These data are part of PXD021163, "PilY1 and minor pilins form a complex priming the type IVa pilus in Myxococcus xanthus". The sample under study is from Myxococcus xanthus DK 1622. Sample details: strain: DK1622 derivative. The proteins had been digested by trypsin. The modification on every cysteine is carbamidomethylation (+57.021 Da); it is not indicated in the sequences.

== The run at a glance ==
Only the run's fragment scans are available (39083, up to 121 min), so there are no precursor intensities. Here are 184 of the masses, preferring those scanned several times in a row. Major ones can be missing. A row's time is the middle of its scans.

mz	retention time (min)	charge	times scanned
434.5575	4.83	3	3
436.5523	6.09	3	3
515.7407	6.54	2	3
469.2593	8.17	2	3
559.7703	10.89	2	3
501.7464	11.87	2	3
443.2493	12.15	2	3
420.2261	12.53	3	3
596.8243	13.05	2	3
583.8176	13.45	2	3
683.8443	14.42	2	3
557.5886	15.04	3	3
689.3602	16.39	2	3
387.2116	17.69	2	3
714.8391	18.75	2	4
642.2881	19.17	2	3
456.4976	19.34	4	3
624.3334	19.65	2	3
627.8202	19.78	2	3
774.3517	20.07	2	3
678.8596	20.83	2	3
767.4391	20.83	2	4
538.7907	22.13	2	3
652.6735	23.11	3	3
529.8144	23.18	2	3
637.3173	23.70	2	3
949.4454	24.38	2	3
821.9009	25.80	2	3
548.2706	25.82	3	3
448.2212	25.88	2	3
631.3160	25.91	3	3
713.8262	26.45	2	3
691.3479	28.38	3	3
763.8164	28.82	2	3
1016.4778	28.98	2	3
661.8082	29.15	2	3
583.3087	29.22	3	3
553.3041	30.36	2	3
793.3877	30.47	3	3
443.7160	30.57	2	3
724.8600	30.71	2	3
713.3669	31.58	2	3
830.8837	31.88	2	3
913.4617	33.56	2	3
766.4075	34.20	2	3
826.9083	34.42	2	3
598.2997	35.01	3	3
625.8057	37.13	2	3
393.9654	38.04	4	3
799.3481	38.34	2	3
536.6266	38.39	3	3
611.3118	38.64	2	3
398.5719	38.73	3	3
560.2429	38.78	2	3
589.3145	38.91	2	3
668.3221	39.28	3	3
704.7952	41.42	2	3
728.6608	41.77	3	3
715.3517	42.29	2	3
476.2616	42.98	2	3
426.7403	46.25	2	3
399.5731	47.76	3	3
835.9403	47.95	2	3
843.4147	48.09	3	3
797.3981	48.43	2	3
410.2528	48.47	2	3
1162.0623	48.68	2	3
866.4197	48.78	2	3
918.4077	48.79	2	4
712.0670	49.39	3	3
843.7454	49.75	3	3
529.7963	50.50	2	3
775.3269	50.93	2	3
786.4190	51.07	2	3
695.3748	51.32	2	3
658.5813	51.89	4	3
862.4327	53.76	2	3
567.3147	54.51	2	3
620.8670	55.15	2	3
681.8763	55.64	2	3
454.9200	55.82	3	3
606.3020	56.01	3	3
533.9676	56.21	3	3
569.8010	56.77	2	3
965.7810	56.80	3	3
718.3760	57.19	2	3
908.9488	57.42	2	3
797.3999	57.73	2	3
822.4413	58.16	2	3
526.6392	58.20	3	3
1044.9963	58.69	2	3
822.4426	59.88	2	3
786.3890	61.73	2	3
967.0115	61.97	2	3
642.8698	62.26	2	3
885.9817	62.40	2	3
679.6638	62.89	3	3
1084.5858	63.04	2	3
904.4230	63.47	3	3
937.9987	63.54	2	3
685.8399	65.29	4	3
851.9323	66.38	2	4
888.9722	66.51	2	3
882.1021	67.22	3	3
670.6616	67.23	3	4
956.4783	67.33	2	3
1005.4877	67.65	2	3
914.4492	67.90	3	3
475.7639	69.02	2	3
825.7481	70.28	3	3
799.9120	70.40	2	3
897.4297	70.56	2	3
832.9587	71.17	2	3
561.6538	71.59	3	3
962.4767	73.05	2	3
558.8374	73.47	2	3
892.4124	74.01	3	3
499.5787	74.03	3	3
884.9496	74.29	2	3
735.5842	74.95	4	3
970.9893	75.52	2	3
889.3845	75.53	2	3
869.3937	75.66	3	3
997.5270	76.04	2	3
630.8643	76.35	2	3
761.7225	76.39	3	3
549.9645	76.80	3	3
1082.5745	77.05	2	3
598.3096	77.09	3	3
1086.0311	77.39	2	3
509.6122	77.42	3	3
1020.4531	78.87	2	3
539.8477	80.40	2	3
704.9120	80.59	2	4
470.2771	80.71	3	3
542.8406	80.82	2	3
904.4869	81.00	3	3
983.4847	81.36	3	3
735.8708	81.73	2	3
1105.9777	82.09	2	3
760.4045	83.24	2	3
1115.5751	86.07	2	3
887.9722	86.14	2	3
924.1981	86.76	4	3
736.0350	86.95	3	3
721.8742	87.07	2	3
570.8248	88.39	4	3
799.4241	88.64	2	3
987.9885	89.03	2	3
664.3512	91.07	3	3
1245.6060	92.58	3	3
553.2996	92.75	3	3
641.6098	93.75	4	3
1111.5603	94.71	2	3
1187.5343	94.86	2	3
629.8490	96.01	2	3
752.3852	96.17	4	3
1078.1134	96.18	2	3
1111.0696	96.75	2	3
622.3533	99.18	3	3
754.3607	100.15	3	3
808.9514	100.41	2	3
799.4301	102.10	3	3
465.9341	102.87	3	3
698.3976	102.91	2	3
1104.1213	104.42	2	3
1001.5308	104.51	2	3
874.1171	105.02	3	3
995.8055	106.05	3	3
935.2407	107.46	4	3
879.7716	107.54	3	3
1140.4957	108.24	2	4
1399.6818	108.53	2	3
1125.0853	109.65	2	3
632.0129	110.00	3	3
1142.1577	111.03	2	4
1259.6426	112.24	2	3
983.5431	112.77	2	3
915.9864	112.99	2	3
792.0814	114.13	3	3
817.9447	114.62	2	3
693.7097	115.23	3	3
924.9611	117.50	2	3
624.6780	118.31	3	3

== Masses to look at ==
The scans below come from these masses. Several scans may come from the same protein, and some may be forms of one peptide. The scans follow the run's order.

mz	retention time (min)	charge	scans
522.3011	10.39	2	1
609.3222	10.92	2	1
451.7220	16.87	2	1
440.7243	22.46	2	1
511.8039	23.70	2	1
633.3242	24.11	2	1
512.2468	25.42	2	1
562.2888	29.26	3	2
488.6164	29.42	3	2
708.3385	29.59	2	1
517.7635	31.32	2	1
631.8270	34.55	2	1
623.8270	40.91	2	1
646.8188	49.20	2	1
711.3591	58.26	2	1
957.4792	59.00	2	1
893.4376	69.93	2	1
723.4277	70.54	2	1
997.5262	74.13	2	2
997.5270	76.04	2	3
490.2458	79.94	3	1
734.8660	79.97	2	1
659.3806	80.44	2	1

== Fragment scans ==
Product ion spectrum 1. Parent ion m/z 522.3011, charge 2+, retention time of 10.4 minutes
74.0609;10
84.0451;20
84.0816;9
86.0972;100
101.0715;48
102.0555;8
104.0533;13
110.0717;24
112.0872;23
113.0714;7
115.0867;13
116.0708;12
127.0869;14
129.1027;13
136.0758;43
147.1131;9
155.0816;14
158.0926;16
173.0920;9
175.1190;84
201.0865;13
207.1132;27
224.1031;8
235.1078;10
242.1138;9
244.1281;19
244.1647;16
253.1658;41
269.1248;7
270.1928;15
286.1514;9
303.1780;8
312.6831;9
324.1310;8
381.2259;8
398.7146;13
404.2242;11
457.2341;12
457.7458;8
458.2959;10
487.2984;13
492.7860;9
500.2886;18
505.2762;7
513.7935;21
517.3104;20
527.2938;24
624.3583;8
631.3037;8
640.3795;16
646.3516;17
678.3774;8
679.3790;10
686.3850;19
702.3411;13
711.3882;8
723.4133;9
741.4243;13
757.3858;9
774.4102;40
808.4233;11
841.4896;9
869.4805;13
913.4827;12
Leading candidate: LRQELTQR
Estimated confidence: 0.99
Next best: none in contention
Source protein: Carboxyl transferase domain protein (MXAN_3759, Q1D5Y2)
Ions assigned: 175.12 -> y1, 303.18 -> y2, 404.22 -> y3, 517.31 -> y4, 646.35 -> y5, 774.41 -> y6, 270.19 -> b2, 527.29 -> b4, 640.38 -> b5, 741.42 -> b6, 869.48 -> b7, 158.09 -> y1-NH3, 286.15 -> y2-NH3, 757.39 -> y6-NH3, 913.48 -> y7-NH3, 253.17 -> b2-NH3, 381.23 -> b3-NH3, 723.41 -> b6-H2O, 841.49 -> a7, 513.79 -> parent-NH3++, 74.06 -> immonium T, 84.05 -> immonium E-H2O, 86.10 -> immonium L/I, 101.07 -> immonium Q, 102.06 -> immonium E, 112.09 -> immonium R-NH3

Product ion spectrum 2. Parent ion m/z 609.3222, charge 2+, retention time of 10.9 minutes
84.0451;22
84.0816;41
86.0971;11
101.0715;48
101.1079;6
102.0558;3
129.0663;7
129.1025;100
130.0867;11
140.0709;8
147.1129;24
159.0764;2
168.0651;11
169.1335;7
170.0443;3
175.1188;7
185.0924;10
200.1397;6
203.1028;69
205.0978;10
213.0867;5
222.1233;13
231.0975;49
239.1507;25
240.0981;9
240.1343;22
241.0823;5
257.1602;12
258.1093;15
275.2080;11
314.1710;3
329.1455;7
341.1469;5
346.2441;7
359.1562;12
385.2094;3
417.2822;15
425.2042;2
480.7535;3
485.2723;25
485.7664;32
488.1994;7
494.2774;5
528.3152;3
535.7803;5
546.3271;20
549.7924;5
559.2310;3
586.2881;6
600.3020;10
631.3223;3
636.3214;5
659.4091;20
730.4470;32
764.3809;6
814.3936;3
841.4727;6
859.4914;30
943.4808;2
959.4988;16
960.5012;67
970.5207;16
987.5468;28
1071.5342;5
Leading candidate: TEQEAIEAAKK
Estimated confidence: 0.99
Next best: none in contention
Source protein: Carboxyl transferase domain protein (MXAN_3759, Q1D5Y2)
Ions assigned: 147.11 -> y1, 275.21 -> y2, 346.24 -> y3, 417.28 -> y4, 546.33 -> y5, 659.41 -> y6, 730.45 -> y7, 859.49 -> y8, 987.55 -> y9, 494.28 -> y9++, 231.10 -> b2, 359.16 -> b3, 488.20 -> b4, 559.23 -> b5, 1071.53 -> b10, 129.10 -> y1-H2O, 130.09 -> y1-NH3, 528.32 -> y5-H2O, 841.47 -> y8-H2O, 970.52 -> y9-NH3, 485.27 -> y9-H2O++, 485.77 -> y9-NH3++, 549.79 -> y10-H2O++, 213.09 -> b2-H2O, 341.15 -> b3-H2O, 203.10 -> a2, 200.14 -> int(AK), 240.10 -> int(EQ-H2O), 258.11 -> int(EQ), 314.17 -> int(EAI), 329.15 -> int(QEA), 385.21 -> int(AIEA), 84.05 -> immonium E-H2O, 84.08 -> immonium K-NH3, 86.10 -> immonium L/I, 101.07 -> immonium Q, 101.11 -> immonium K, 102.06 -> immonium E

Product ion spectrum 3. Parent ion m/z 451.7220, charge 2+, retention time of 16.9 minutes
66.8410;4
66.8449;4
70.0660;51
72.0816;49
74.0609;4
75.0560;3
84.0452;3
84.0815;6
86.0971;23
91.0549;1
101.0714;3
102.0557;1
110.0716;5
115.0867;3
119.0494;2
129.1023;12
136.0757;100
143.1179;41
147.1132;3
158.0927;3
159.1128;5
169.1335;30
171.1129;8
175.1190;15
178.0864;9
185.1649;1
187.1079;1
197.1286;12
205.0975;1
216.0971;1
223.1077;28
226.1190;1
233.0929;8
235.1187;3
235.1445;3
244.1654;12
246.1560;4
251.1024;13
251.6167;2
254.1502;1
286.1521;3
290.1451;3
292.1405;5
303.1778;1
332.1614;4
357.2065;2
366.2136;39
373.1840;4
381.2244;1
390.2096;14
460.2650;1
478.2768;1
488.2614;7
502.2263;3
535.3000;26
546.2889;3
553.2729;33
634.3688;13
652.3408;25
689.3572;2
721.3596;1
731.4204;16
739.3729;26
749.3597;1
Leading candidate: YSVYSQR
Estimated confidence: 0.99
Next best: none in contention
Source protein: Carboxyl transferase domain protein (MXAN_3759, Q1D5Y2)
Ions assigned: 175.12 -> y1, 303.18 -> y2, 390.21 -> y3, 553.27 -> y4, 652.34 -> y5, 739.37 -> y6, 251.10 -> b2, 158.09 -> y1-NH3, 286.15 -> y2-NH3, 373.18 -> y3-NH3, 721.36 -> y6-H2O, 233.09 -> b2-H2O, 332.16 -> b3-H2O, 223.11 -> a2, 159.11 -> int(SV-CO), 187.11 -> int(SV), 216.10 -> int(SQ), 72.08 -> immonium V, 84.05 -> immonium Q-NH3, 101.07 -> immonium Q, 136.08 -> immonium Y
Another precursor seems to contribute: GIPVGPHPK [z=2] - 147.11 -> y1, 171.11 -> b2, 244.17 -> y2, 381.22 -> y3, 478.28 -> y4, 535.30 -> y5, 634.37 -> y6, 731.42 -> y7

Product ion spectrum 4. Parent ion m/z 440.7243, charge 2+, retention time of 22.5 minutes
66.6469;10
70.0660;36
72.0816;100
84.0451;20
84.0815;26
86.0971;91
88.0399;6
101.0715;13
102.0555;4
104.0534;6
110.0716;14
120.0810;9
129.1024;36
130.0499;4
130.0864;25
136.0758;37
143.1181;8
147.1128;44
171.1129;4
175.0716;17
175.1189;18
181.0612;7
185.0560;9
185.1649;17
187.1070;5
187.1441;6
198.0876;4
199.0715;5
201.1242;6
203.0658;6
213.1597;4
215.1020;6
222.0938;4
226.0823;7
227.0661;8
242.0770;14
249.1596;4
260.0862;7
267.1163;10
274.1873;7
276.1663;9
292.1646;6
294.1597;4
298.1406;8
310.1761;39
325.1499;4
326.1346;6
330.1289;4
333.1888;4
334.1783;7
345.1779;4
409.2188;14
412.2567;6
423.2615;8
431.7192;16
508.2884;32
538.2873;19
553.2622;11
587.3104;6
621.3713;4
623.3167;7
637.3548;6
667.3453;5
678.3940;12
Leading candidate: QDVDIYK
Estimated confidence: 0.99
Next best: none in contention
Source protein: Carboxyl transferase domain protein (MXAN_3759, Q1D5Y2)
Ions assigned: 147.11 -> y1, 310.18 -> y2, 423.26 -> y3, 538.29 -> y4, 637.35 -> y5, 129.10 -> y1-H2O, 130.09 -> y1-NH3, 292.16 -> y2-H2O, 226.08 -> b2-H2O, 227.07 -> b2-NH3, 325.15 -> b3-H2O, 326.13 -> b3-NH3, 553.26 -> b5-H2O, 101.07 -> a1, 431.72 -> parent-H2O++, 187.11 -> int(DV-CO), 215.10 -> int(DV), 330.13 -> int(DVD), 72.08 -> immonium V, 84.05 -> immonium Q-NH3, 84.08 -> immonium K-NH3, 86.10 -> immonium L/I, 88.04 -> immonium D, 136.08 -> immonium Y

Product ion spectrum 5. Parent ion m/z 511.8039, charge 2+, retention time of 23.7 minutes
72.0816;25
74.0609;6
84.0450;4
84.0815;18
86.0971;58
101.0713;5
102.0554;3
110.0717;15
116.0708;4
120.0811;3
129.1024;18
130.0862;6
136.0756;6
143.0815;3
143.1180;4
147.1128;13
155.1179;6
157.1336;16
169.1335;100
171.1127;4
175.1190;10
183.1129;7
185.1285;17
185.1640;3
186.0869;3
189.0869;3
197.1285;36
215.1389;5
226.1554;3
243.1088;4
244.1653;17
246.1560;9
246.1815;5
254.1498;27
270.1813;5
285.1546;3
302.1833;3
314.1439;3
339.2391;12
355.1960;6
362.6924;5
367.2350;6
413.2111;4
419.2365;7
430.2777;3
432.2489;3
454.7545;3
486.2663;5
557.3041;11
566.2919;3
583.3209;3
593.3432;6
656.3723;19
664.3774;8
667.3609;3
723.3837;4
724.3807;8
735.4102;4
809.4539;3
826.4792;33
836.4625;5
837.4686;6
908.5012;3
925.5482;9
Leading candidate: PVGIVANQPK
Estimated confidence: 0.99
Next best: none in contention
Source protein: Carboxyl transferase domain protein (MXAN_3759, Q1D5Y2)
Ions assigned: 147.11 -> y1, 244.17 -> y2, 486.27 -> y4, 557.30 -> y5, 656.37 -> y6, 826.48 -> y8, 925.55 -> y9, 197.13 -> b2, 254.15 -> b3, 367.24 -> b4, 129.10 -> y1-H2O, 130.09 -> y1-NH3, 355.20 -> y3-NH3, 809.45 -> y8-NH3, 169.13 -> a2, 226.16 -> a3, 339.24 -> a4, 143.12 -> int(GI-CO), 171.11 -> int(GI), 186.09 -> int(AN), 243.11 -> int(NQ), 270.18 -> int(VGI), 285.15 -> int(VAN), 314.14 -> int(ANQ), 413.21 -> int(VANQ), 72.08 -> immonium V, 84.05 -> immonium Q-NH3, 84.08 -> immonium K-NH3, 86.10 -> immonium L/I, 101.07 -> immonium Q

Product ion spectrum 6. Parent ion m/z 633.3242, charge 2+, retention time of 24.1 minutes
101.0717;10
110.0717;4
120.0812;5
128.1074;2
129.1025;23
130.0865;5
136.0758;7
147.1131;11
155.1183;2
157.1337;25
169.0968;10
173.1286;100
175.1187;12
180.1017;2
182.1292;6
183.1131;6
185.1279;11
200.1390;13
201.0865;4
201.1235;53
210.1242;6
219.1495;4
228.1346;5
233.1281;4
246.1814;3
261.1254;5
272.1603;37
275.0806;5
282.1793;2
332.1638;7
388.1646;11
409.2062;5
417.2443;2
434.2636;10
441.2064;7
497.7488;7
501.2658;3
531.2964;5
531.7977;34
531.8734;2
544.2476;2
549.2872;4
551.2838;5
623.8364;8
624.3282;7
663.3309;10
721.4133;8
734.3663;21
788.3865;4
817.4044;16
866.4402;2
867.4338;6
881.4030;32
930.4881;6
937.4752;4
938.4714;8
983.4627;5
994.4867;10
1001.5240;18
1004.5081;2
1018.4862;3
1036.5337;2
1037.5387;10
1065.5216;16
Leading candidate: TVAIM[+15.9949]ANDSTVK
Estimated confidence: 0.99
Next best: none in contention
Source protein: Carboxyl transferase domain protein (MXAN_3759, Q1D5Y2)
Ions assigned: 147.11 -> y1, 246.18 -> y2, 434.26 -> y4, 549.29 -> y5, 663.33 -> y6, 734.37 -> y7, 881.40 -> y8, 441.21 -> y8++, 994.49 -> y9, 497.75 -> y9++, 1065.52 -> y10, 201.12 -> b2, 272.16 -> b3, 129.10 -> y1-H2O, 130.09 -> y1-NH3, 817.40 -> y8-CH4SO, 409.21 -> y8-CH4SO++, 930.49 -> y9-CH4SO, 1001.52 -> y10-CH4SO, 183.11 -> b2-H2O, 173.13 -> a2, 157.13 -> int(AI-CO), 185.13 -> int(AI), 261.13 -> int(IM[+15.9949]), 332.16 -> int(AIM[+15.9949])

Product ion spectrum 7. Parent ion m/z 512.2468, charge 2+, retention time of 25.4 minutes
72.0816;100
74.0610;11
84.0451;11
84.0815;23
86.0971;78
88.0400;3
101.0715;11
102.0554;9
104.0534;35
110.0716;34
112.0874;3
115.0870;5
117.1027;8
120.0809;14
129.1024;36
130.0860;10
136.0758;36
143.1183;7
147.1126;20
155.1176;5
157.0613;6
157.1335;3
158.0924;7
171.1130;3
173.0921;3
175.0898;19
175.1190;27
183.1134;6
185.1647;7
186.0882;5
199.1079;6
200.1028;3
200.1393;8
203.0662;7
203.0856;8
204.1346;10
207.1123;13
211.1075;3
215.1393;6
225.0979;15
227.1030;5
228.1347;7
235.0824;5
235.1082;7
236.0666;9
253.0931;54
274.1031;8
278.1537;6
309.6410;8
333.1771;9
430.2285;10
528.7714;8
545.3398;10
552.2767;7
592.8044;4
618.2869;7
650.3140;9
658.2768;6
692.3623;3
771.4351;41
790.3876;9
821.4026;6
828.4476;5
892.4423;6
Leading candidate: MAEM[+15.9949]VIGEK
Estimated confidence: 0.99
Next best: none in contention
Source protein: Carboxyl transferase domain protein (MXAN_3759, Q1D5Y2)
Ions assigned: 147.11 -> y1, 333.18 -> y3, 692.36 -> y6, 821.40 -> y7, 892.44 -> y8, 203.09 -> b2, 129.10 -> y1-H2O, 130.09 -> y1-NH3, 828.45 -> y8-CH4SO, 175.09 -> a2, 72.08 -> immonium V, 84.05 -> immonium E-H2O, 84.08 -> immonium K-NH3, 86.10 -> immonium L/I, 102.06 -> immonium E, 104.05 -> immonium M

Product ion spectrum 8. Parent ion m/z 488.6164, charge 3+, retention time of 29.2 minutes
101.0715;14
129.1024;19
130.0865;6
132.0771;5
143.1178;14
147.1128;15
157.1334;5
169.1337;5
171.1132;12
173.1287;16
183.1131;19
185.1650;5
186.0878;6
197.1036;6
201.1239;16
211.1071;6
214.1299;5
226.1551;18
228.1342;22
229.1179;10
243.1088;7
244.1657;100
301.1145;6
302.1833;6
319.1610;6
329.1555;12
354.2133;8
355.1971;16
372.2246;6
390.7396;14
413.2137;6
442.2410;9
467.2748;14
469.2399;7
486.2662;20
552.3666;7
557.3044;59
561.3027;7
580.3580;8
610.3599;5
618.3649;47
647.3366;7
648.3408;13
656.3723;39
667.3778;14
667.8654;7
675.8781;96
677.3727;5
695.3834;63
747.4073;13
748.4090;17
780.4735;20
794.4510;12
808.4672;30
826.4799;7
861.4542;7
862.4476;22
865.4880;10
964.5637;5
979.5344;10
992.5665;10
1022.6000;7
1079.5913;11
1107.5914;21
Compared with scan 5, the neutral mass is about 441.23 Da heavier. Recurring here: that scan's y1, y2, y4, y5, y6 and y8. Shifted by that mass: scan 5's b3 to 695.38 (b7 here), b4 to 808.47 (b8 here).
Leading candidate: IDGRPVGIVANQPK
Estimated confidence: 0.99
Next best: none in contention
Source protein: Carboxyl transferase domain protein (MXAN_3759, Q1D5Y2)
Ions assigned: 147.11 -> y1, 244.17 -> y2, 372.22 -> y3, 486.27 -> y4, 557.30 -> y5, 656.37 -> y6, 826.48 -> y8, 1022.60 -> y10, 618.36 -> y12++, 675.88 -> y13++, 229.12 -> b2, 442.24 -> b4, 695.38 -> b7, 808.47 -> b8, 129.10 -> y1-H2O, 130.09 -> y1-NH3, 226.16 -> y2-H2O, 354.21 -> y3-H2O, 355.20 -> y3-NH3, 469.24 -> y4-NH3, 211.11 -> b2-H2O, 677.37 -> b7-H2O, 201.12 -> a2, 780.47 -> a8, 143.12 -> int(GI-CO), 171.11 -> int(GI), 186.09 -> int(AN), 214.13 -> int(GR), 243.11 -> int(NQ), 329.16 -> int(DGR), 413.21 -> int(VANQ), 101.07 -> immonium Q

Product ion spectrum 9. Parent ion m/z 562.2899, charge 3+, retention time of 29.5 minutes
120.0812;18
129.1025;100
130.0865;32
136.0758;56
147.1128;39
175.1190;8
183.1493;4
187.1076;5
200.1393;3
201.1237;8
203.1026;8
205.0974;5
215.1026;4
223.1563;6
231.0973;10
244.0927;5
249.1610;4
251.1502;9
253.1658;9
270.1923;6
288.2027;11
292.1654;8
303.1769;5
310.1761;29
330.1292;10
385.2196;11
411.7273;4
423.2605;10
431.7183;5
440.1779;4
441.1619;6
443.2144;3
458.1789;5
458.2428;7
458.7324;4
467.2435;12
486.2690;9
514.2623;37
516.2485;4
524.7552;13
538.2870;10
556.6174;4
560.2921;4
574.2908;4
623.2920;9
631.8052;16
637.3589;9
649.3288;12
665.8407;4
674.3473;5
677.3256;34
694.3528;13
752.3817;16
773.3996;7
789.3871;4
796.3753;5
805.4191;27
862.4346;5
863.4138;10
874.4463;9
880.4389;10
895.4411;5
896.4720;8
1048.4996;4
Relative to scan 4, the neutral mass is about 804.41 Da heavier. Recurring here: scan 4's y1, y2, y3, y4 and y5.
Leading candidate: LRDEYKQDVDIYK
Estimated confidence: 0.99
Next best: none in contention
Source protein: Carboxyl transferase domain protein (MXAN_3759, Q1D5Y2)
Ions assigned: 147.11 -> y1, 310.18 -> y2, 423.26 -> y3, 538.29 -> y4, 637.36 -> y5, 752.38 -> y6, 880.44 -> y7, 270.19 -> b2, 385.22 -> b3, 514.26 -> b4, 677.33 -> b5, 805.42 -> b6, 467.24 -> b7++, 1048.50 -> b8, 524.76 -> b8++, 574.29 -> b9++, 631.81 -> b10++, 129.10 -> y1-H2O, 130.09 -> y1-NH3, 292.17 -> y2-H2O, 862.43 -> y7-H2O, 863.41 -> y7-NH3, 431.72 -> y7-H2O++, 253.17 -> b2-NH3, 458.24 -> b7-H2O++, 458.73 -> b7-NH3++, 516.25 -> b8-NH3++, 623.29 -> b10-NH3++, 486.27 -> a4, 649.33 -> a5, 556.62 -> parent-NH3+++, 187.11 -> int(DV-CO), 215.10 -> int(DV), 244.09 -> int(QD), 330.13 -> int(DVD), 443.21 -> int(DVDI), 136.08 -> immonium Y

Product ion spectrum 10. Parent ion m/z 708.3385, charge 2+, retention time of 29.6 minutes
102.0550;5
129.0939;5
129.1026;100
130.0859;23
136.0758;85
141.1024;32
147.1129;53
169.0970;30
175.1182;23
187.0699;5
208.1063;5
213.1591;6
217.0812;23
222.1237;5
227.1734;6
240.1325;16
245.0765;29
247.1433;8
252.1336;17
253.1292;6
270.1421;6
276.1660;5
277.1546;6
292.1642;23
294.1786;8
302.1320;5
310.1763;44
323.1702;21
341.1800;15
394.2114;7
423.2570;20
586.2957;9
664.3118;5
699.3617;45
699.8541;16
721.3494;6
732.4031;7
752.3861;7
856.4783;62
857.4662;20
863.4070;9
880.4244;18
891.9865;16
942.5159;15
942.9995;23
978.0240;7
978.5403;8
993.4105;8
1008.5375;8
Relative to scan 9, this peptide measures about 269.19 Da lighter. Recurring here: that scan's y1, y2, y3, y6 and y7. Moved by the same mass: that scan's b4 to 245.08 (b2 here).
Leading candidate: DEYKQDVDIYK
Estimated confidence: 0.99
Next best: none in contention
Source protein: Carboxyl transferase domain protein (MXAN_3759, Q1D5Y2)
Ions assigned: 147.11 -> y1, 310.18 -> y2, 423.26 -> y3, 752.39 -> y6, 880.42 -> y7, 1008.54 -> y8, 586.30 -> y9++, 245.08 -> b2, 993.41 -> b8, 129.10 -> y1-H2O, 130.09 -> y1-NH3, 292.16 -> y2-H2O, 863.41 -> y7-NH3, 217.08 -> a2, 102.06 -> immonium E, 136.08 -> immonium Y

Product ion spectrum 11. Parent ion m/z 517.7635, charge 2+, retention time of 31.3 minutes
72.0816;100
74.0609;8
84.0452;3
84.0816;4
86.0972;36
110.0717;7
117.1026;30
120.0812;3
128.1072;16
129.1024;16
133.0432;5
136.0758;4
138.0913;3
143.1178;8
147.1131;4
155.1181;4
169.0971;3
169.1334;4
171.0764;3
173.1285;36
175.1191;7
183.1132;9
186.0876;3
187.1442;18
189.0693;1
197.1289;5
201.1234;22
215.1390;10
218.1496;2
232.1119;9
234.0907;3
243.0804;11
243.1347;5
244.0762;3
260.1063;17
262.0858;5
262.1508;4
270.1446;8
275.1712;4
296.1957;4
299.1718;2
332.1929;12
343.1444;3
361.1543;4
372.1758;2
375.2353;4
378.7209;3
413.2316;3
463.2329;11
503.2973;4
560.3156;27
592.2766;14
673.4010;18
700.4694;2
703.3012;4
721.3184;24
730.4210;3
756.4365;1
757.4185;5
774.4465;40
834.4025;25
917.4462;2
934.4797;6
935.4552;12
Leading candidate: VTLEEMGGAK
Estimated confidence: 0.99
Next best: none in contention
Source protein: Carboxyl transferase domain protein (MXAN_3759, Q1D5Y2)
Ions assigned: 147.11 -> y1, 218.15 -> y2, 275.17 -> y3, 332.19 -> y4, 463.23 -> y5, 592.28 -> y6, 721.32 -> y7, 834.40 -> y8, 935.46 -> y9, 201.12 -> b2, 129.10 -> y1-H2O, 703.30 -> y7-H2O, 917.45 -> y9-H2O, 183.11 -> b2-H2O, 296.20 -> b3-H2O, 173.13 -> a2, 186.09 -> int(GGA), 187.14 -> int(TL-CO), 189.07 -> int(MG), 197.13 -> int(TL-H2O), 215.14 -> int(TL), 243.13 -> int(LE), 372.18 -> int(LEE), 72.08 -> immonium V, 74.06 -> immonium T, 84.05 -> immonium E-H2O, 84.08 -> immonium K-NH3, 86.10 -> immonium L/I

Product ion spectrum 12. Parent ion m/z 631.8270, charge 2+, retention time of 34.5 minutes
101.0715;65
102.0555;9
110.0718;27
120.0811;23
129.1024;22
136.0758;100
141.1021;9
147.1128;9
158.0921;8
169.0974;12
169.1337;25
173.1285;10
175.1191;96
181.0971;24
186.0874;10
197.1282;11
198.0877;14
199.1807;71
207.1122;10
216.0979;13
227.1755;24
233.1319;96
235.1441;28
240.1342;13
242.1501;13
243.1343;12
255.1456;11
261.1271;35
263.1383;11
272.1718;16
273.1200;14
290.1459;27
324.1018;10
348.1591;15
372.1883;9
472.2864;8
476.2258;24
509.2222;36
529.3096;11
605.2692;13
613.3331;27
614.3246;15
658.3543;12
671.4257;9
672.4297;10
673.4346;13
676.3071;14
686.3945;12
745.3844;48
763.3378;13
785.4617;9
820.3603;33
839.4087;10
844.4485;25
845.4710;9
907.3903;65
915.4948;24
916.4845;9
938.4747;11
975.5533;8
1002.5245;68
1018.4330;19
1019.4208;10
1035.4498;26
Leading candidate: M[+15.9949]ISAVSEASVPR
Estimated confidence: 0.99
Next best: none in contention
Source protein: Carboxyl transferase domain protein (MXAN_3759, Q1D5Y2)
Ions assigned: 175.12 -> y1, 272.17 -> y2, 529.31 -> y5, 658.35 -> y6, 745.38 -> y7, 844.45 -> y8, 915.49 -> y9, 1002.52 -> y10, 261.13 -> b2, 348.16 -> b3, 158.09 -> y1-NH3, 255.15 -> y2-NH3, 197.13 -> b2-CH4SO, 233.13 -> a2, 102.06 -> immonium E

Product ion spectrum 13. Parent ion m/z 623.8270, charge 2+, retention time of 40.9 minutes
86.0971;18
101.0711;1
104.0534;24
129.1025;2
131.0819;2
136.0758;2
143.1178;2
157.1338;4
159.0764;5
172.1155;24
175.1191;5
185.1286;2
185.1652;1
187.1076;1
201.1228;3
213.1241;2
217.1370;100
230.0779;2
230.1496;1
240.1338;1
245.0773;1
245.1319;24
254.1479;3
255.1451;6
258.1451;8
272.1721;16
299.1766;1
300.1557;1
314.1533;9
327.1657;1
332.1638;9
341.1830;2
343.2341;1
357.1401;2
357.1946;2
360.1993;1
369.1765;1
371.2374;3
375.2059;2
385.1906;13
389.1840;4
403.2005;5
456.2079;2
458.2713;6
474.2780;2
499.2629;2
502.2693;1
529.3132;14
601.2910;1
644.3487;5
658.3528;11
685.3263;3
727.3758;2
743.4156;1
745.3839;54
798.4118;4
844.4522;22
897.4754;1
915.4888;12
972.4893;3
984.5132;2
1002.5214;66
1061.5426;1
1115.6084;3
Relative to scan 12, this peptide measures about 16.00 Da lighter. Recurring here: that scan's y1, y2, y5, y6, y7, y8, y9 and y10. Shifted by that mass: that scan's b2 to 245.13, b3 to 332.16.
Leading candidate: MISAVSEASVPR
Estimated confidence: 0.99
Next best: none in contention
Source protein: Carboxyl transferase domain protein (MXAN_3759, Q1D5Y2)
Ions assigned: 175.12 -> y1, 272.17 -> y2, 371.24 -> y3, 458.27 -> y4, 529.31 -> y5, 658.35 -> y6, 745.38 -> y7, 844.45 -> y8, 915.49 -> y9, 1002.52 -> y10, 1115.61 -> y11, 245.13 -> b2, 332.16 -> b3, 403.20 -> b4, 502.27 -> b5, 255.15 -> y2-NH3, 727.38 -> y7-H2O, 897.48 -> y9-H2O, 984.51 -> y10-H2O, 314.15 -> b3-H2O, 385.19 -> b4-H2O, 217.14 -> a2, 375.21 -> a4, 474.28 -> a5, 131.08 -> int(SA-CO), 159.08 -> int(SA), 187.11 -> int(VS), 201.12 -> int(IS), 240.13 -> int(SAV-H2O), 258.15 -> int(SAV), 86.10 -> immonium L/I, 104.05 -> immonium M

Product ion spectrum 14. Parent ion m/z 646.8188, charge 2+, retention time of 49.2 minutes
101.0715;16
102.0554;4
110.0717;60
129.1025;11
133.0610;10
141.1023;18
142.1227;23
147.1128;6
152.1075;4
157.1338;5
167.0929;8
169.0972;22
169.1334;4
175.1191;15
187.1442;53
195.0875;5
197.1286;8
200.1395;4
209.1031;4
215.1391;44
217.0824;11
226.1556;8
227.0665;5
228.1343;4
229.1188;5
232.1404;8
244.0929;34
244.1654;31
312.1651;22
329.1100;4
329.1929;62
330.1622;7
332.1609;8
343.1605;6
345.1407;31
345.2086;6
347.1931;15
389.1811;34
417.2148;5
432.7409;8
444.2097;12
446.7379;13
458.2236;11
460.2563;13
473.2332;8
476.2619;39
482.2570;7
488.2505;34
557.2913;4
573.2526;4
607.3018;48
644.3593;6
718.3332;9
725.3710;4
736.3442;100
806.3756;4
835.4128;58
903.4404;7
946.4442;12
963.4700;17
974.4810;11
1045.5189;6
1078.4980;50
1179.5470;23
Leading candidate: ITDQVEMFPGR
Estimated confidence: 0.99
Next best: none in contention
Source protein: Carboxyl transferase domain protein (MXAN_3759, Q1D5Y2)
Ions assigned: 175.12 -> y1, 232.14 -> y2, 329.19 -> y3, 476.26 -> y4, 607.30 -> y5, 736.34 -> y6, 835.41 -> y7, 963.47 -> y8, 1078.50 -> y9, 1179.55 -> y10, 215.14 -> b2, 330.16 -> b3, 458.22 -> b4, 557.29 -> b5, 312.17 -> y3-NH3, 718.33 -> y6-H2O, 473.23 -> y8-H2O++, 197.13 -> b2-H2O, 187.14 -> a2, 200.14 -> int(QV-CO), 217.08 -> int(TD), 228.13 -> int(QV), 229.12 -> int(VE), 244.09 -> int(DQ), 343.16 -> int(DQV), 345.14 -> int(TDQ), 444.21 -> int(TDQV), 101.07 -> immonium Q, 102.06 -> immonium E

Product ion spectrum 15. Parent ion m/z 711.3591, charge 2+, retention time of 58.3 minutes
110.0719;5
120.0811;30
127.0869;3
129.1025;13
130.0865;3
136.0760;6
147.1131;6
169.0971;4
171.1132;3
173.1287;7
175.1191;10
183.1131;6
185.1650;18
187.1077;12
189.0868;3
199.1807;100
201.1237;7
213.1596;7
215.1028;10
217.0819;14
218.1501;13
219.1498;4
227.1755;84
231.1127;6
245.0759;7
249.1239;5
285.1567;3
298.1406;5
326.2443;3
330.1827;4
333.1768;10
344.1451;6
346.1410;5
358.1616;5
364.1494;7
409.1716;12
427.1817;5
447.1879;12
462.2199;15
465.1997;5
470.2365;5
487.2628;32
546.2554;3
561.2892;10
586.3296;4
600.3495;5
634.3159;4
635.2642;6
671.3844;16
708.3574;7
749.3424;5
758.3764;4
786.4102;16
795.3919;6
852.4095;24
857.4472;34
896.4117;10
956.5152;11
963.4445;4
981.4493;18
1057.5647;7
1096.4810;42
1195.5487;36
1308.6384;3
Leading candidate: LLVDEGSFVEDAK
Estimated confidence: 0.99
Next best: none in contention
Source protein: Carboxyl transferase domain protein (MXAN_3759, Q1D5Y2)
Ions assigned: 147.11 -> y1, 218.15 -> y2, 333.18 -> y3, 462.22 -> y4, 561.29 -> y5, 708.36 -> y6, 795.39 -> y7, 852.41 -> y8, 981.45 -> y9, 1096.48 -> y10, 1195.55 -> y11, 1308.64 -> y12, 227.18 -> b2, 326.24 -> b3, 129.10 -> y1-H2O, 130.09 -> y1-NH3, 201.12 -> y2-NH3, 963.44 -> y9-H2O, 199.18 -> a2, 185.17 -> int(LV-CO), 187.11 -> int(VD-CO), 213.16 -> int(LV), 215.10 -> int(VD), 217.08 -> int(DE-CO), 245.08 -> int(DE), 344.15 -> int(VDE), 120.08 -> immonium F

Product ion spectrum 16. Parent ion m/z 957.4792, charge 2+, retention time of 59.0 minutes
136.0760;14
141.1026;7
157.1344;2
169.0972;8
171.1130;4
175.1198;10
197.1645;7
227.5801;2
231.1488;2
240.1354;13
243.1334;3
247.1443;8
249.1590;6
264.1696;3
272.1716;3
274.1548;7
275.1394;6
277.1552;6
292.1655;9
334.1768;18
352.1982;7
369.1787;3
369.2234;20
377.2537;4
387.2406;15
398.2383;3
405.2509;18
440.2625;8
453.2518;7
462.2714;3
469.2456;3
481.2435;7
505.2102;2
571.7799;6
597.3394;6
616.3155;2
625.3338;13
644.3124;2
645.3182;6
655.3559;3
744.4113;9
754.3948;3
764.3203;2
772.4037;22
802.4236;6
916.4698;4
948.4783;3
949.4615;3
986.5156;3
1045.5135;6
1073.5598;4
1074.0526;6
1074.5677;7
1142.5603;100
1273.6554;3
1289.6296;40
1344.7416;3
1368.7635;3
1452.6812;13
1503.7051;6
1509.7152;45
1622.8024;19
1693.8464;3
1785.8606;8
Leading candidate: KYIGYFPENFSQAPPR
Estimated confidence: 0.99
Next best: none in contention
Source protein: Carboxyl transferase domain protein (MXAN_3759, Q1D5Y2)
Ions assigned: 175.12 -> y1, 272.17 -> y2, 369.22 -> y3, 440.26 -> y4, 655.36 -> y6, 802.42 -> y7, 916.47 -> y8, 1045.51 -> y9, 1142.56 -> y10, 571.78 -> y10++, 1289.63 -> y11, 645.32 -> y11++, 1452.68 -> y12, 1509.72 -> y13, 1622.80 -> y14, 1785.86 -> y15, 292.17 -> b2, 405.25 -> b3, 462.27 -> b4, 625.33 -> b5, 772.40 -> b6, 352.20 -> y3-NH3, 274.15 -> b2-H2O, 275.14 -> b2-NH3, 387.24 -> b3-H2O, 754.39 -> b6-H2O, 264.17 -> a2, 377.25 -> a3, 597.34 -> a5, 744.41 -> a6, 948.48 -> parent-H2O++, 141.10 -> int(AP-CO), 169.10 -> int(AP), 171.11 -> int(IG), 249.16 -> int(YI-CO), 277.16 -> int(YI), 334.18 -> int(YIG), 481.24 -> int(IGYF), 136.08 -> immonium Y

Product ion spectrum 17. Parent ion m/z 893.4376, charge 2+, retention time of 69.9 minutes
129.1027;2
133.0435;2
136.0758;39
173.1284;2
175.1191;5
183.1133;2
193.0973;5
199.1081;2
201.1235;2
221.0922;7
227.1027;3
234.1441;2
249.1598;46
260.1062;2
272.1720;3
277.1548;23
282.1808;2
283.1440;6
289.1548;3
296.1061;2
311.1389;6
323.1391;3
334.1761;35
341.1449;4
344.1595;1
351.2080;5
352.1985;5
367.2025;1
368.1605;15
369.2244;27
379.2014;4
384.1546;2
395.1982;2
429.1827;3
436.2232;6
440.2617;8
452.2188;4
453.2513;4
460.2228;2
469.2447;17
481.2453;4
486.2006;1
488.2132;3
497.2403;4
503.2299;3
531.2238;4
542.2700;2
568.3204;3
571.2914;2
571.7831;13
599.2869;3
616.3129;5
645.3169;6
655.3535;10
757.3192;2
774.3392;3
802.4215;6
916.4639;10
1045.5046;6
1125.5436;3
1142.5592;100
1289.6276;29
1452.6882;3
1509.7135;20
Relative to scan 16, this peptide measures about 128.08 Da lighter. Shared peaks include that scan's y8, y9, y10, y10++, y11, y11++, y12 and y13. Moved by the same mass: scan 16's b5 to 497.24 (b4 here).
Leading candidate: YIGYFPENFSQAPPR
Estimated confidence: 0.99
Next best: none in contention
Source protein: Carboxyl transferase domain protein (MXAN_3759, Q1D5Y2)
Ions assigned: 175.12 -> y1, 272.17 -> y2, 369.22 -> y3, 440.26 -> y4, 568.32 -> y5, 655.35 -> y6, 802.42 -> y7, 916.46 -> y8, 1045.50 -> y9, 1142.56 -> y10, 571.78 -> y10++, 1289.63 -> y11, 645.32 -> y11++, 1452.69 -> y12, 1509.71 -> y13, 277.15 -> b2, 334.18 -> b3, 497.24 -> b4, 352.20 -> y3-NH3, 249.16 -> a2, 469.24 -> a4, 193.10 -> int(GY-CO), 199.11 -> int(PE-CO), 221.09 -> int(GY), 227.10 -> int(PE), 283.14 -> int(YF-CO), 311.14 -> int(YF), 341.14 -> int(PEN), 368.16 -> int(GYF), 481.25 -> int(IGYF), 488.21 -> int(FPEN), 136.08 -> immonium Y

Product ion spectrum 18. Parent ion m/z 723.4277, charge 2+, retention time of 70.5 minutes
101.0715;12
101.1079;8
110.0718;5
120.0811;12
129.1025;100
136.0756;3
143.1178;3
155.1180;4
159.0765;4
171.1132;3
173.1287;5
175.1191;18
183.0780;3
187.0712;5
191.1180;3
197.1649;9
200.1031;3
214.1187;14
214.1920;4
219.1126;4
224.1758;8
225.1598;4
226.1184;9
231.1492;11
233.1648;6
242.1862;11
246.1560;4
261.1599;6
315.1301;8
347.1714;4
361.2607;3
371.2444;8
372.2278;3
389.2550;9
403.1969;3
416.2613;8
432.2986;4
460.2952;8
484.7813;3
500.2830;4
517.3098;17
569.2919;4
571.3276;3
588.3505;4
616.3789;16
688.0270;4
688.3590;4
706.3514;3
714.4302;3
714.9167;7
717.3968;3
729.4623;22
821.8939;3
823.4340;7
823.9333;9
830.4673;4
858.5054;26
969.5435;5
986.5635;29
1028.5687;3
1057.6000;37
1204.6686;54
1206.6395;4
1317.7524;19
Leading candidate: KLFAQELVTGLAR
Estimated confidence: 0.99
Next best: none in contention
Source protein: Carboxyl transferase domain protein (MXAN_3759, Q1D5Y2)
Ions assigned: 175.12 -> y1, 246.16 -> y2, 416.26 -> y4, 517.31 -> y5, 616.38 -> y6, 729.46 -> y7, 858.51 -> y8, 986.56 -> y9, 1057.60 -> y10, 1204.67 -> y11, 1317.75 -> y12, 242.19 -> b2, 389.26 -> b3, 460.30 -> b4, 588.35 -> b5, 717.40 -> b6, 500.28 -> y5-NH3, 969.54 -> y9-NH3, 484.78 -> y9-H2O++, 224.18 -> b2-H2O, 225.16 -> b2-NH3, 371.24 -> b3-H2O, 372.23 -> b3-NH3, 571.33 -> b5-NH3, 101.11 -> a1, 214.19 -> a2, 361.26 -> a3, 432.30 -> a4, 714.92 -> parent-NH3++, 143.12 -> int(GL-CO), 159.08 -> int(TG), 171.11 -> int(GL), 191.12 -> int(FA-CO), 200.10 -> int(AQ), 219.11 -> int(FA), 233.16 -> int(LF-CO), 261.16 -> int(LF), 347.17 -> int(FAQ), 101.07 -> immonium Q, 120.08 -> immonium F

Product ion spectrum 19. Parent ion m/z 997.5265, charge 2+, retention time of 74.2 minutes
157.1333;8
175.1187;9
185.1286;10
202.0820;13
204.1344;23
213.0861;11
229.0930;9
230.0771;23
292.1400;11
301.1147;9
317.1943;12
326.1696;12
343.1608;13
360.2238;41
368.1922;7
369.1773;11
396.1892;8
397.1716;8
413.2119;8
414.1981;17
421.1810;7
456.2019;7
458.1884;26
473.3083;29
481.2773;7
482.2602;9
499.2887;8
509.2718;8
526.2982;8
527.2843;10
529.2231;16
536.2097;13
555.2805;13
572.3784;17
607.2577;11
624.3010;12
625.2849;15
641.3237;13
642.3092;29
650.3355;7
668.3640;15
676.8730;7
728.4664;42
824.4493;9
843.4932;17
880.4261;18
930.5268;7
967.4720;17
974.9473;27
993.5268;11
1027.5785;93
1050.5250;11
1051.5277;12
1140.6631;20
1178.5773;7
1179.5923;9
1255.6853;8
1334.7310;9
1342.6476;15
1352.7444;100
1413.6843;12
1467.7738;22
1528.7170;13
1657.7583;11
Leading candidate: LAN[+0.9840]NLDPDLPSDGVVIGVGK
Estimated confidence: 0.50
Next best: LANN[+0.9840]LDPDLPSDGVVIGVGK, 0.50
Source protein: Carboxyl transferase domain protein (MXAN_3759, Q1D5Y2)
Ions assigned (first sequence): 204.13 -> y2, 360.22 -> y4, 473.31 -> y5, 572.38 -> y6, 728.47 -> y8, 843.49 -> y9, 930.53 -> y10, 1027.58 -> y11, 1140.66 -> y12, 1255.69 -> y13, 1352.74 -> y14, 676.87 -> y14++, 1467.77 -> y15, 185.13 -> b2, 414.20 -> b4, 527.28 -> b5, 642.31 -> b6, 967.47 -> b9, 1334.73 -> y14-H2O, 668.36 -> y14-NH3++, 396.19 -> b4-H2O, 397.17 -> b4-NH3, 509.27 -> b5-H2O, 624.30 -> b6-H2O, 625.28 -> b6-NH3, 157.13 -> a2, 499.29 -> a5, 202.08 -> int(N[+0.9840]N-CO), 213.09 -> int(DP), 230.08 -> int(N[+0.9840]N), 301.11 -> int(AN[+0.9840]N), 326.17 -> int(LDP), 343.16 -> int(N[+0.9840]NL), 458.19 -> int(N[+0.9840]NLD), 555.28 -> int(PSDGVV)

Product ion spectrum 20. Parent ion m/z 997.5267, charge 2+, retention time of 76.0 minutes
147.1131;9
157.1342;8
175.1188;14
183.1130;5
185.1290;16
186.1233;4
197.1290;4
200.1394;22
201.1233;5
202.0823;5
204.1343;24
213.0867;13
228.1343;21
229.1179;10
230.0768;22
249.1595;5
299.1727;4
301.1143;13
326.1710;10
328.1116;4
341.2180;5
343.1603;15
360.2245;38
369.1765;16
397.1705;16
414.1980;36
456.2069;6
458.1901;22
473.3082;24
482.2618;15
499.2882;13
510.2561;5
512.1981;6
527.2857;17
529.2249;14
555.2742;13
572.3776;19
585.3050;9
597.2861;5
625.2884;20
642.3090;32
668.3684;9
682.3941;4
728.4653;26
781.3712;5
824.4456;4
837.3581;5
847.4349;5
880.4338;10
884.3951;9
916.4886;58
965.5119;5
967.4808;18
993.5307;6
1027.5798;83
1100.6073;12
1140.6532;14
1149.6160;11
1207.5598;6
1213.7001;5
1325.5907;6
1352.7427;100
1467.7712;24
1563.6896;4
Leading candidate: LANN[+0.9840]LDPDLPSDGVVIGVGK
Estimated confidence: 0.65
Next best: LAN[+0.9840]NLDPDLPSDGVVIGVGK, 0.35
Source protein: Carboxyl transferase domain protein (MXAN_3759, Q1D5Y2)
Ions assigned (first sequence): 147.11 -> y1, 204.13 -> y2, 360.22 -> y4, 473.31 -> y5, 572.38 -> y6, 728.47 -> y8, 1027.58 -> y11, 1140.65 -> y12, 1352.74 -> y14, 1467.77 -> y15, 185.13 -> b2, 299.17 -> b3, 414.20 -> b4, 527.29 -> b5, 642.31 -> b6, 967.48 -> b9, 186.12 -> y2-H2O, 668.37 -> y14-NH3++, 397.17 -> b4-NH3, 510.26 -> b5-NH3, 625.29 -> b6-NH3, 837.36 -> b8-NH3, 157.13 -> a2, 499.29 -> a5, 201.12 -> int(N[+0.9840]L-CO), 202.08 -> int(NN[+0.9840]-CO), 213.09 -> int(DP), 229.12 -> int(N[+0.9840]L), 230.08 -> int(NN[+0.9840]), 301.11 -> int(ANN[+0.9840]), 326.17 -> int(LDP), 328.11 -> int(DPD), 343.16 -> int(NN[+0.9840]L), 456.21 -> int(PSDGV), 458.19 -> int(NN[+0.9840]LD), 555.27 -> int(PSDGVV)

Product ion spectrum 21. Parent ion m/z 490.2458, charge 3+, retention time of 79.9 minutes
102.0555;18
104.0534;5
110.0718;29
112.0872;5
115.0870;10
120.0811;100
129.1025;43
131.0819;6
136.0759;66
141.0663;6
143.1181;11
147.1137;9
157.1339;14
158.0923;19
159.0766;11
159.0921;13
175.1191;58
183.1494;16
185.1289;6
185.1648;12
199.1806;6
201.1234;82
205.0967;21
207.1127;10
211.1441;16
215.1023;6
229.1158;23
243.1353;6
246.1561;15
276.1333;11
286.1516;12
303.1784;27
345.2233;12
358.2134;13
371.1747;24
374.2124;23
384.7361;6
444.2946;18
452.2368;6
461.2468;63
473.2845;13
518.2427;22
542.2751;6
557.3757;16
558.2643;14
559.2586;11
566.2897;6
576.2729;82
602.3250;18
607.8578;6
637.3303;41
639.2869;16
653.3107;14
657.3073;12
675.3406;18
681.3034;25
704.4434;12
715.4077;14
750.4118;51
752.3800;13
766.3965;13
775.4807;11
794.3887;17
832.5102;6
Leading candidate: CPLFYLVDSAGAR
Estimated confidence: 0.99
Next best: none in contention
Source protein: Carboxyl transferase domain protein (MXAN_3759, Q1D5Y2)
Ions assigned: 175.12 -> y1, 246.16 -> y2, 303.18 -> y3, 374.21 -> y4, 461.25 -> y5, 576.27 -> y6, 675.34 -> y7, 371.17 -> b3, 518.24 -> b4, 681.30 -> b5, 794.39 -> b6, 158.09 -> y1-NH3, 286.15 -> y3-NH3, 558.26 -> y6-H2O, 653.31 -> a5, 766.40 -> a6, 131.08 -> int(SA-CO), 141.07 -> int(SA-H2O), 159.08 -> int(SA), 183.15 -> int(PL-CO), 211.14 -> int(PL), 215.10 -> int(VD), 358.21 -> int(PLF), 112.09 -> immonium R-NH3, 120.08 -> immonium F, 136.08 -> immonium Y

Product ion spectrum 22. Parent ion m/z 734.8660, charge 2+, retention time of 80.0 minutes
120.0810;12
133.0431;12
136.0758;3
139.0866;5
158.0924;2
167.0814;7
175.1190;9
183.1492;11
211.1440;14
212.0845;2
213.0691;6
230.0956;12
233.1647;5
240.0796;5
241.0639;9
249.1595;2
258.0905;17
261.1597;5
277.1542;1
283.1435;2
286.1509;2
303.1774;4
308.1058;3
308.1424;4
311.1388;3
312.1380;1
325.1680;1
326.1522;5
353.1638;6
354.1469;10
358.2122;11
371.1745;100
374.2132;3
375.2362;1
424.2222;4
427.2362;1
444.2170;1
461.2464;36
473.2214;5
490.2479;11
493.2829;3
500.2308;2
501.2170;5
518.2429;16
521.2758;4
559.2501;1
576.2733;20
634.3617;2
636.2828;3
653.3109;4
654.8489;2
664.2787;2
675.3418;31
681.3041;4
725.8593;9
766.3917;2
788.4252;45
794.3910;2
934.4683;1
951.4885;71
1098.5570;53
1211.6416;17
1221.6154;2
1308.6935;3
The same neutral mass as scan 21, in a different charge state and at about the same time. Recurring here: that scan's b5, b6, y1, y3, y4, y5, y6 and y7.
Leading candidate: CPLFYLVDSAGAR
Estimated confidence: 0.99
Next best: none in contention
Source protein: Carboxyl transferase domain protein (MXAN_3759, Q1D5Y2)
Ions assigned: 175.12 -> y1, 303.18 -> y3, 374.21 -> y4, 461.25 -> y5, 576.27 -> y6, 675.34 -> y7, 788.43 -> y8, 951.49 -> y9, 1098.56 -> y10, 1211.64 -> y11, 1308.69 -> y12, 654.85 -> y12++, 258.09 -> b2, 371.17 -> b3, 518.24 -> b4, 681.30 -> b5, 794.39 -> b6, 158.09 -> y1-NH3, 286.15 -> y3-NH3, 444.22 -> y5-NH3, 559.25 -> y6-NH3, 934.47 -> y9-NH3, 240.08 -> b2-H2O, 353.16 -> b3-H2O, 500.23 -> b4-H2O, 133.04 -> a1, 230.10 -> a2, 490.25 -> a4, 653.31 -> a5, 766.39 -> a6, 725.86 -> parent-H2O++, 183.15 -> int(PL-CO), 211.14 -> int(PL), 233.16 -> int(LF-CO), 249.16 -> int(YL-CO), 261.16 -> int(LF), 277.15 -> int(YL), 283.14 -> int(FY-CO), 311.14 -> int(FY), 358.21 -> int(PLF), 424.22 -> int(LFY), 521.28 -> int(PLFY), 634.36 -> int(PLFYL), 120.08 -> immonium F, 136.08 -> immonium Y

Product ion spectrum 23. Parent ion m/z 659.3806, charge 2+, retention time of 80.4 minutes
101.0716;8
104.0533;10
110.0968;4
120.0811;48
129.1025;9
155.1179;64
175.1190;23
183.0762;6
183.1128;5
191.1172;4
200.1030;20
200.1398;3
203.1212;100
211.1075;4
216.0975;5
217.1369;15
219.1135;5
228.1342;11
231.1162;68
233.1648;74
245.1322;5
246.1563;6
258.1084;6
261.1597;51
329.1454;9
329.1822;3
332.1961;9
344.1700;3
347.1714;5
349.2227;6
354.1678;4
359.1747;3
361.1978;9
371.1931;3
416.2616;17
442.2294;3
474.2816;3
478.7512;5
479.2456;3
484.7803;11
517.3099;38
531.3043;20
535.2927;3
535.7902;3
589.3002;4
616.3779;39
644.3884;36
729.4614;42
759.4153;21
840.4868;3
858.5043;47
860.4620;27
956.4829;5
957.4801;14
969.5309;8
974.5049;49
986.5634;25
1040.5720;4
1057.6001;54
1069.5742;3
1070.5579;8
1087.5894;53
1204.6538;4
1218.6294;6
Relative to scan 18, this peptide measures about 128.09 Da lighter. Shared peaks include that scan's y2, y4, y5, y6, y7, y8, y9 and y10. Moved by the same mass: that scan's b3 to 261.16 (b2 here), b4 to 332.20 (b3 here), b6 to 589.30 (b5 here).
Leading candidate: LFAQELVTGLAR
Estimated confidence: 0.99
Next best: none in contention
Source protein: Carboxyl transferase domain protein (MXAN_3759, Q1D5Y2)
Ions assigned: 175.12 -> y1, 246.16 -> y2, 416.26 -> y4, 517.31 -> y5, 616.38 -> y6, 729.46 -> y7, 858.50 -> y8, 986.56 -> y9, 1057.60 -> y10, 261.16 -> b2, 332.20 -> b3, 589.30 -> b5, 840.49 -> y8-H2O, 969.53 -> y9-NH3, 484.78 -> y9-H2O++, 1040.57 -> y10-NH3, 233.16 -> a2, 191.12 -> int(FA-CO), 200.10 -> int(AQ), 219.11 -> int(FA), 258.11 -> int(QE), 329.15 -> int(AQE), 347.17 -> int(FAQ), 371.19 -> int(QEL), 442.23 -> int(AQEL), 101.07 -> immonium Q, 120.08 -> immonium F
Another precursor seems to contribute: VMLNTDLGLWR [z=2] - 231.12 -> b2, 361.20 -> y2, 474.28 -> y3, 531.30 -> y4, 644.39 -> y5, 759.42 -> y6, 860.46 -> y7, 974.50 -> y8, 1087.59 -> y9, 1218.63 -> y10

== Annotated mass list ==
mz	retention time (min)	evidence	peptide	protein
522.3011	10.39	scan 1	LRQELTQR	Carboxyl transferase domain protein (Q1D5Y2)
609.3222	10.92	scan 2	TEQEAIEAAKK	Carboxyl transferase domain protein (Q1D5Y2)
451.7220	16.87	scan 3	YSVYSQR	Carboxyl transferase domain protein (Q1D5Y2)
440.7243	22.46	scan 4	QDVDIYK	Carboxyl transferase domain protein (Q1D5Y2)
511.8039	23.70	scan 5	PVGIVANQPK	Carboxyl transferase domain protein (Q1D5Y2)
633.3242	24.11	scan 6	TVAIM[+15.9949]ANDSTVK	Carboxyl transferase domain protein (Q1D5Y2)
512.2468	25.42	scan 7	MAEM[+15.9949]VIGEK	Carboxyl transferase domain protein (Q1D5Y2)
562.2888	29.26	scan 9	LRDEYKQDVDIYK	Carboxyl transferase domain protein (Q1D5Y2)
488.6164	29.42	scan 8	IDGRPVGIVANQPK	Carboxyl transferase domain protein (Q1D5Y2)
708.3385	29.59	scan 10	DEYKQDVDIYK	Carboxyl transferase domain protein (Q1D5Y2)
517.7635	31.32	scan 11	VTLEEMGGAK	Carboxyl transferase domain protein (Q1D5Y2)
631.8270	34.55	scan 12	M[+15.9949]ISAVSEASVPR	Carboxyl transferase domain protein (Q1D5Y2)
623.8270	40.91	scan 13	MISAVSEASVPR	Carboxyl transferase domain protein (Q1D5Y2)
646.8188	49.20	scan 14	ITDQVEMFPGR	Carboxyl transferase domain protein (Q1D5Y2)
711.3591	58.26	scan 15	LLVDEGSFVEDAK	Carboxyl transferase domain protein (Q1D5Y2)
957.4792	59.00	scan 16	KYIGYFPENFSQAPPR	Carboxyl transferase domain protein (Q1D5Y2)
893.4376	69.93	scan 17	YIGYFPENFSQAPPR	Carboxyl transferase domain protein (Q1D5Y2)
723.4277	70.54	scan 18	KLFAQELVTGLAR	Carboxyl transferase domain protein (Q1D5Y2)
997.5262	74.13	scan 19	LAN[+0.9840]NLDPDLPSDGVVIGVGK (site uncertain)	Carboxyl transferase domain protein (Q1D5Y2)
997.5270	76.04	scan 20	LANN[+0.9840]LDPDLPSDGVVIGVGK (site uncertain)	Carboxyl transferase domain protein (Q1D5Y2)
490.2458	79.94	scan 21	CPLFYLVDSAGAR	Carboxyl transferase domain protein (Q1D5Y2)
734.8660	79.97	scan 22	CPLFYLVDSAGAR	Carboxyl transferase domain protein (Q1D5Y2)
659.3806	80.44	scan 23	LFAQELVTGLAR	Carboxyl transferase domain protein (Q1D5Y2)

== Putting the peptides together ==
- Scans 1, 2, 3, 4, 5, 6, 7, 8, 9, 10, 11, 12, 13, 14, 15, 16, 17, 18, 19, 20, 21, 22 and 23: 20 peptides of Carboxyl transferase domain protein (MXAN_3759, Q1D5Y2). These scans cover residues 44-76, 81-92, 116-139, 196-214, 229-254, 299-325, 380-391, 457-469 and 485-499 of its 513 residues.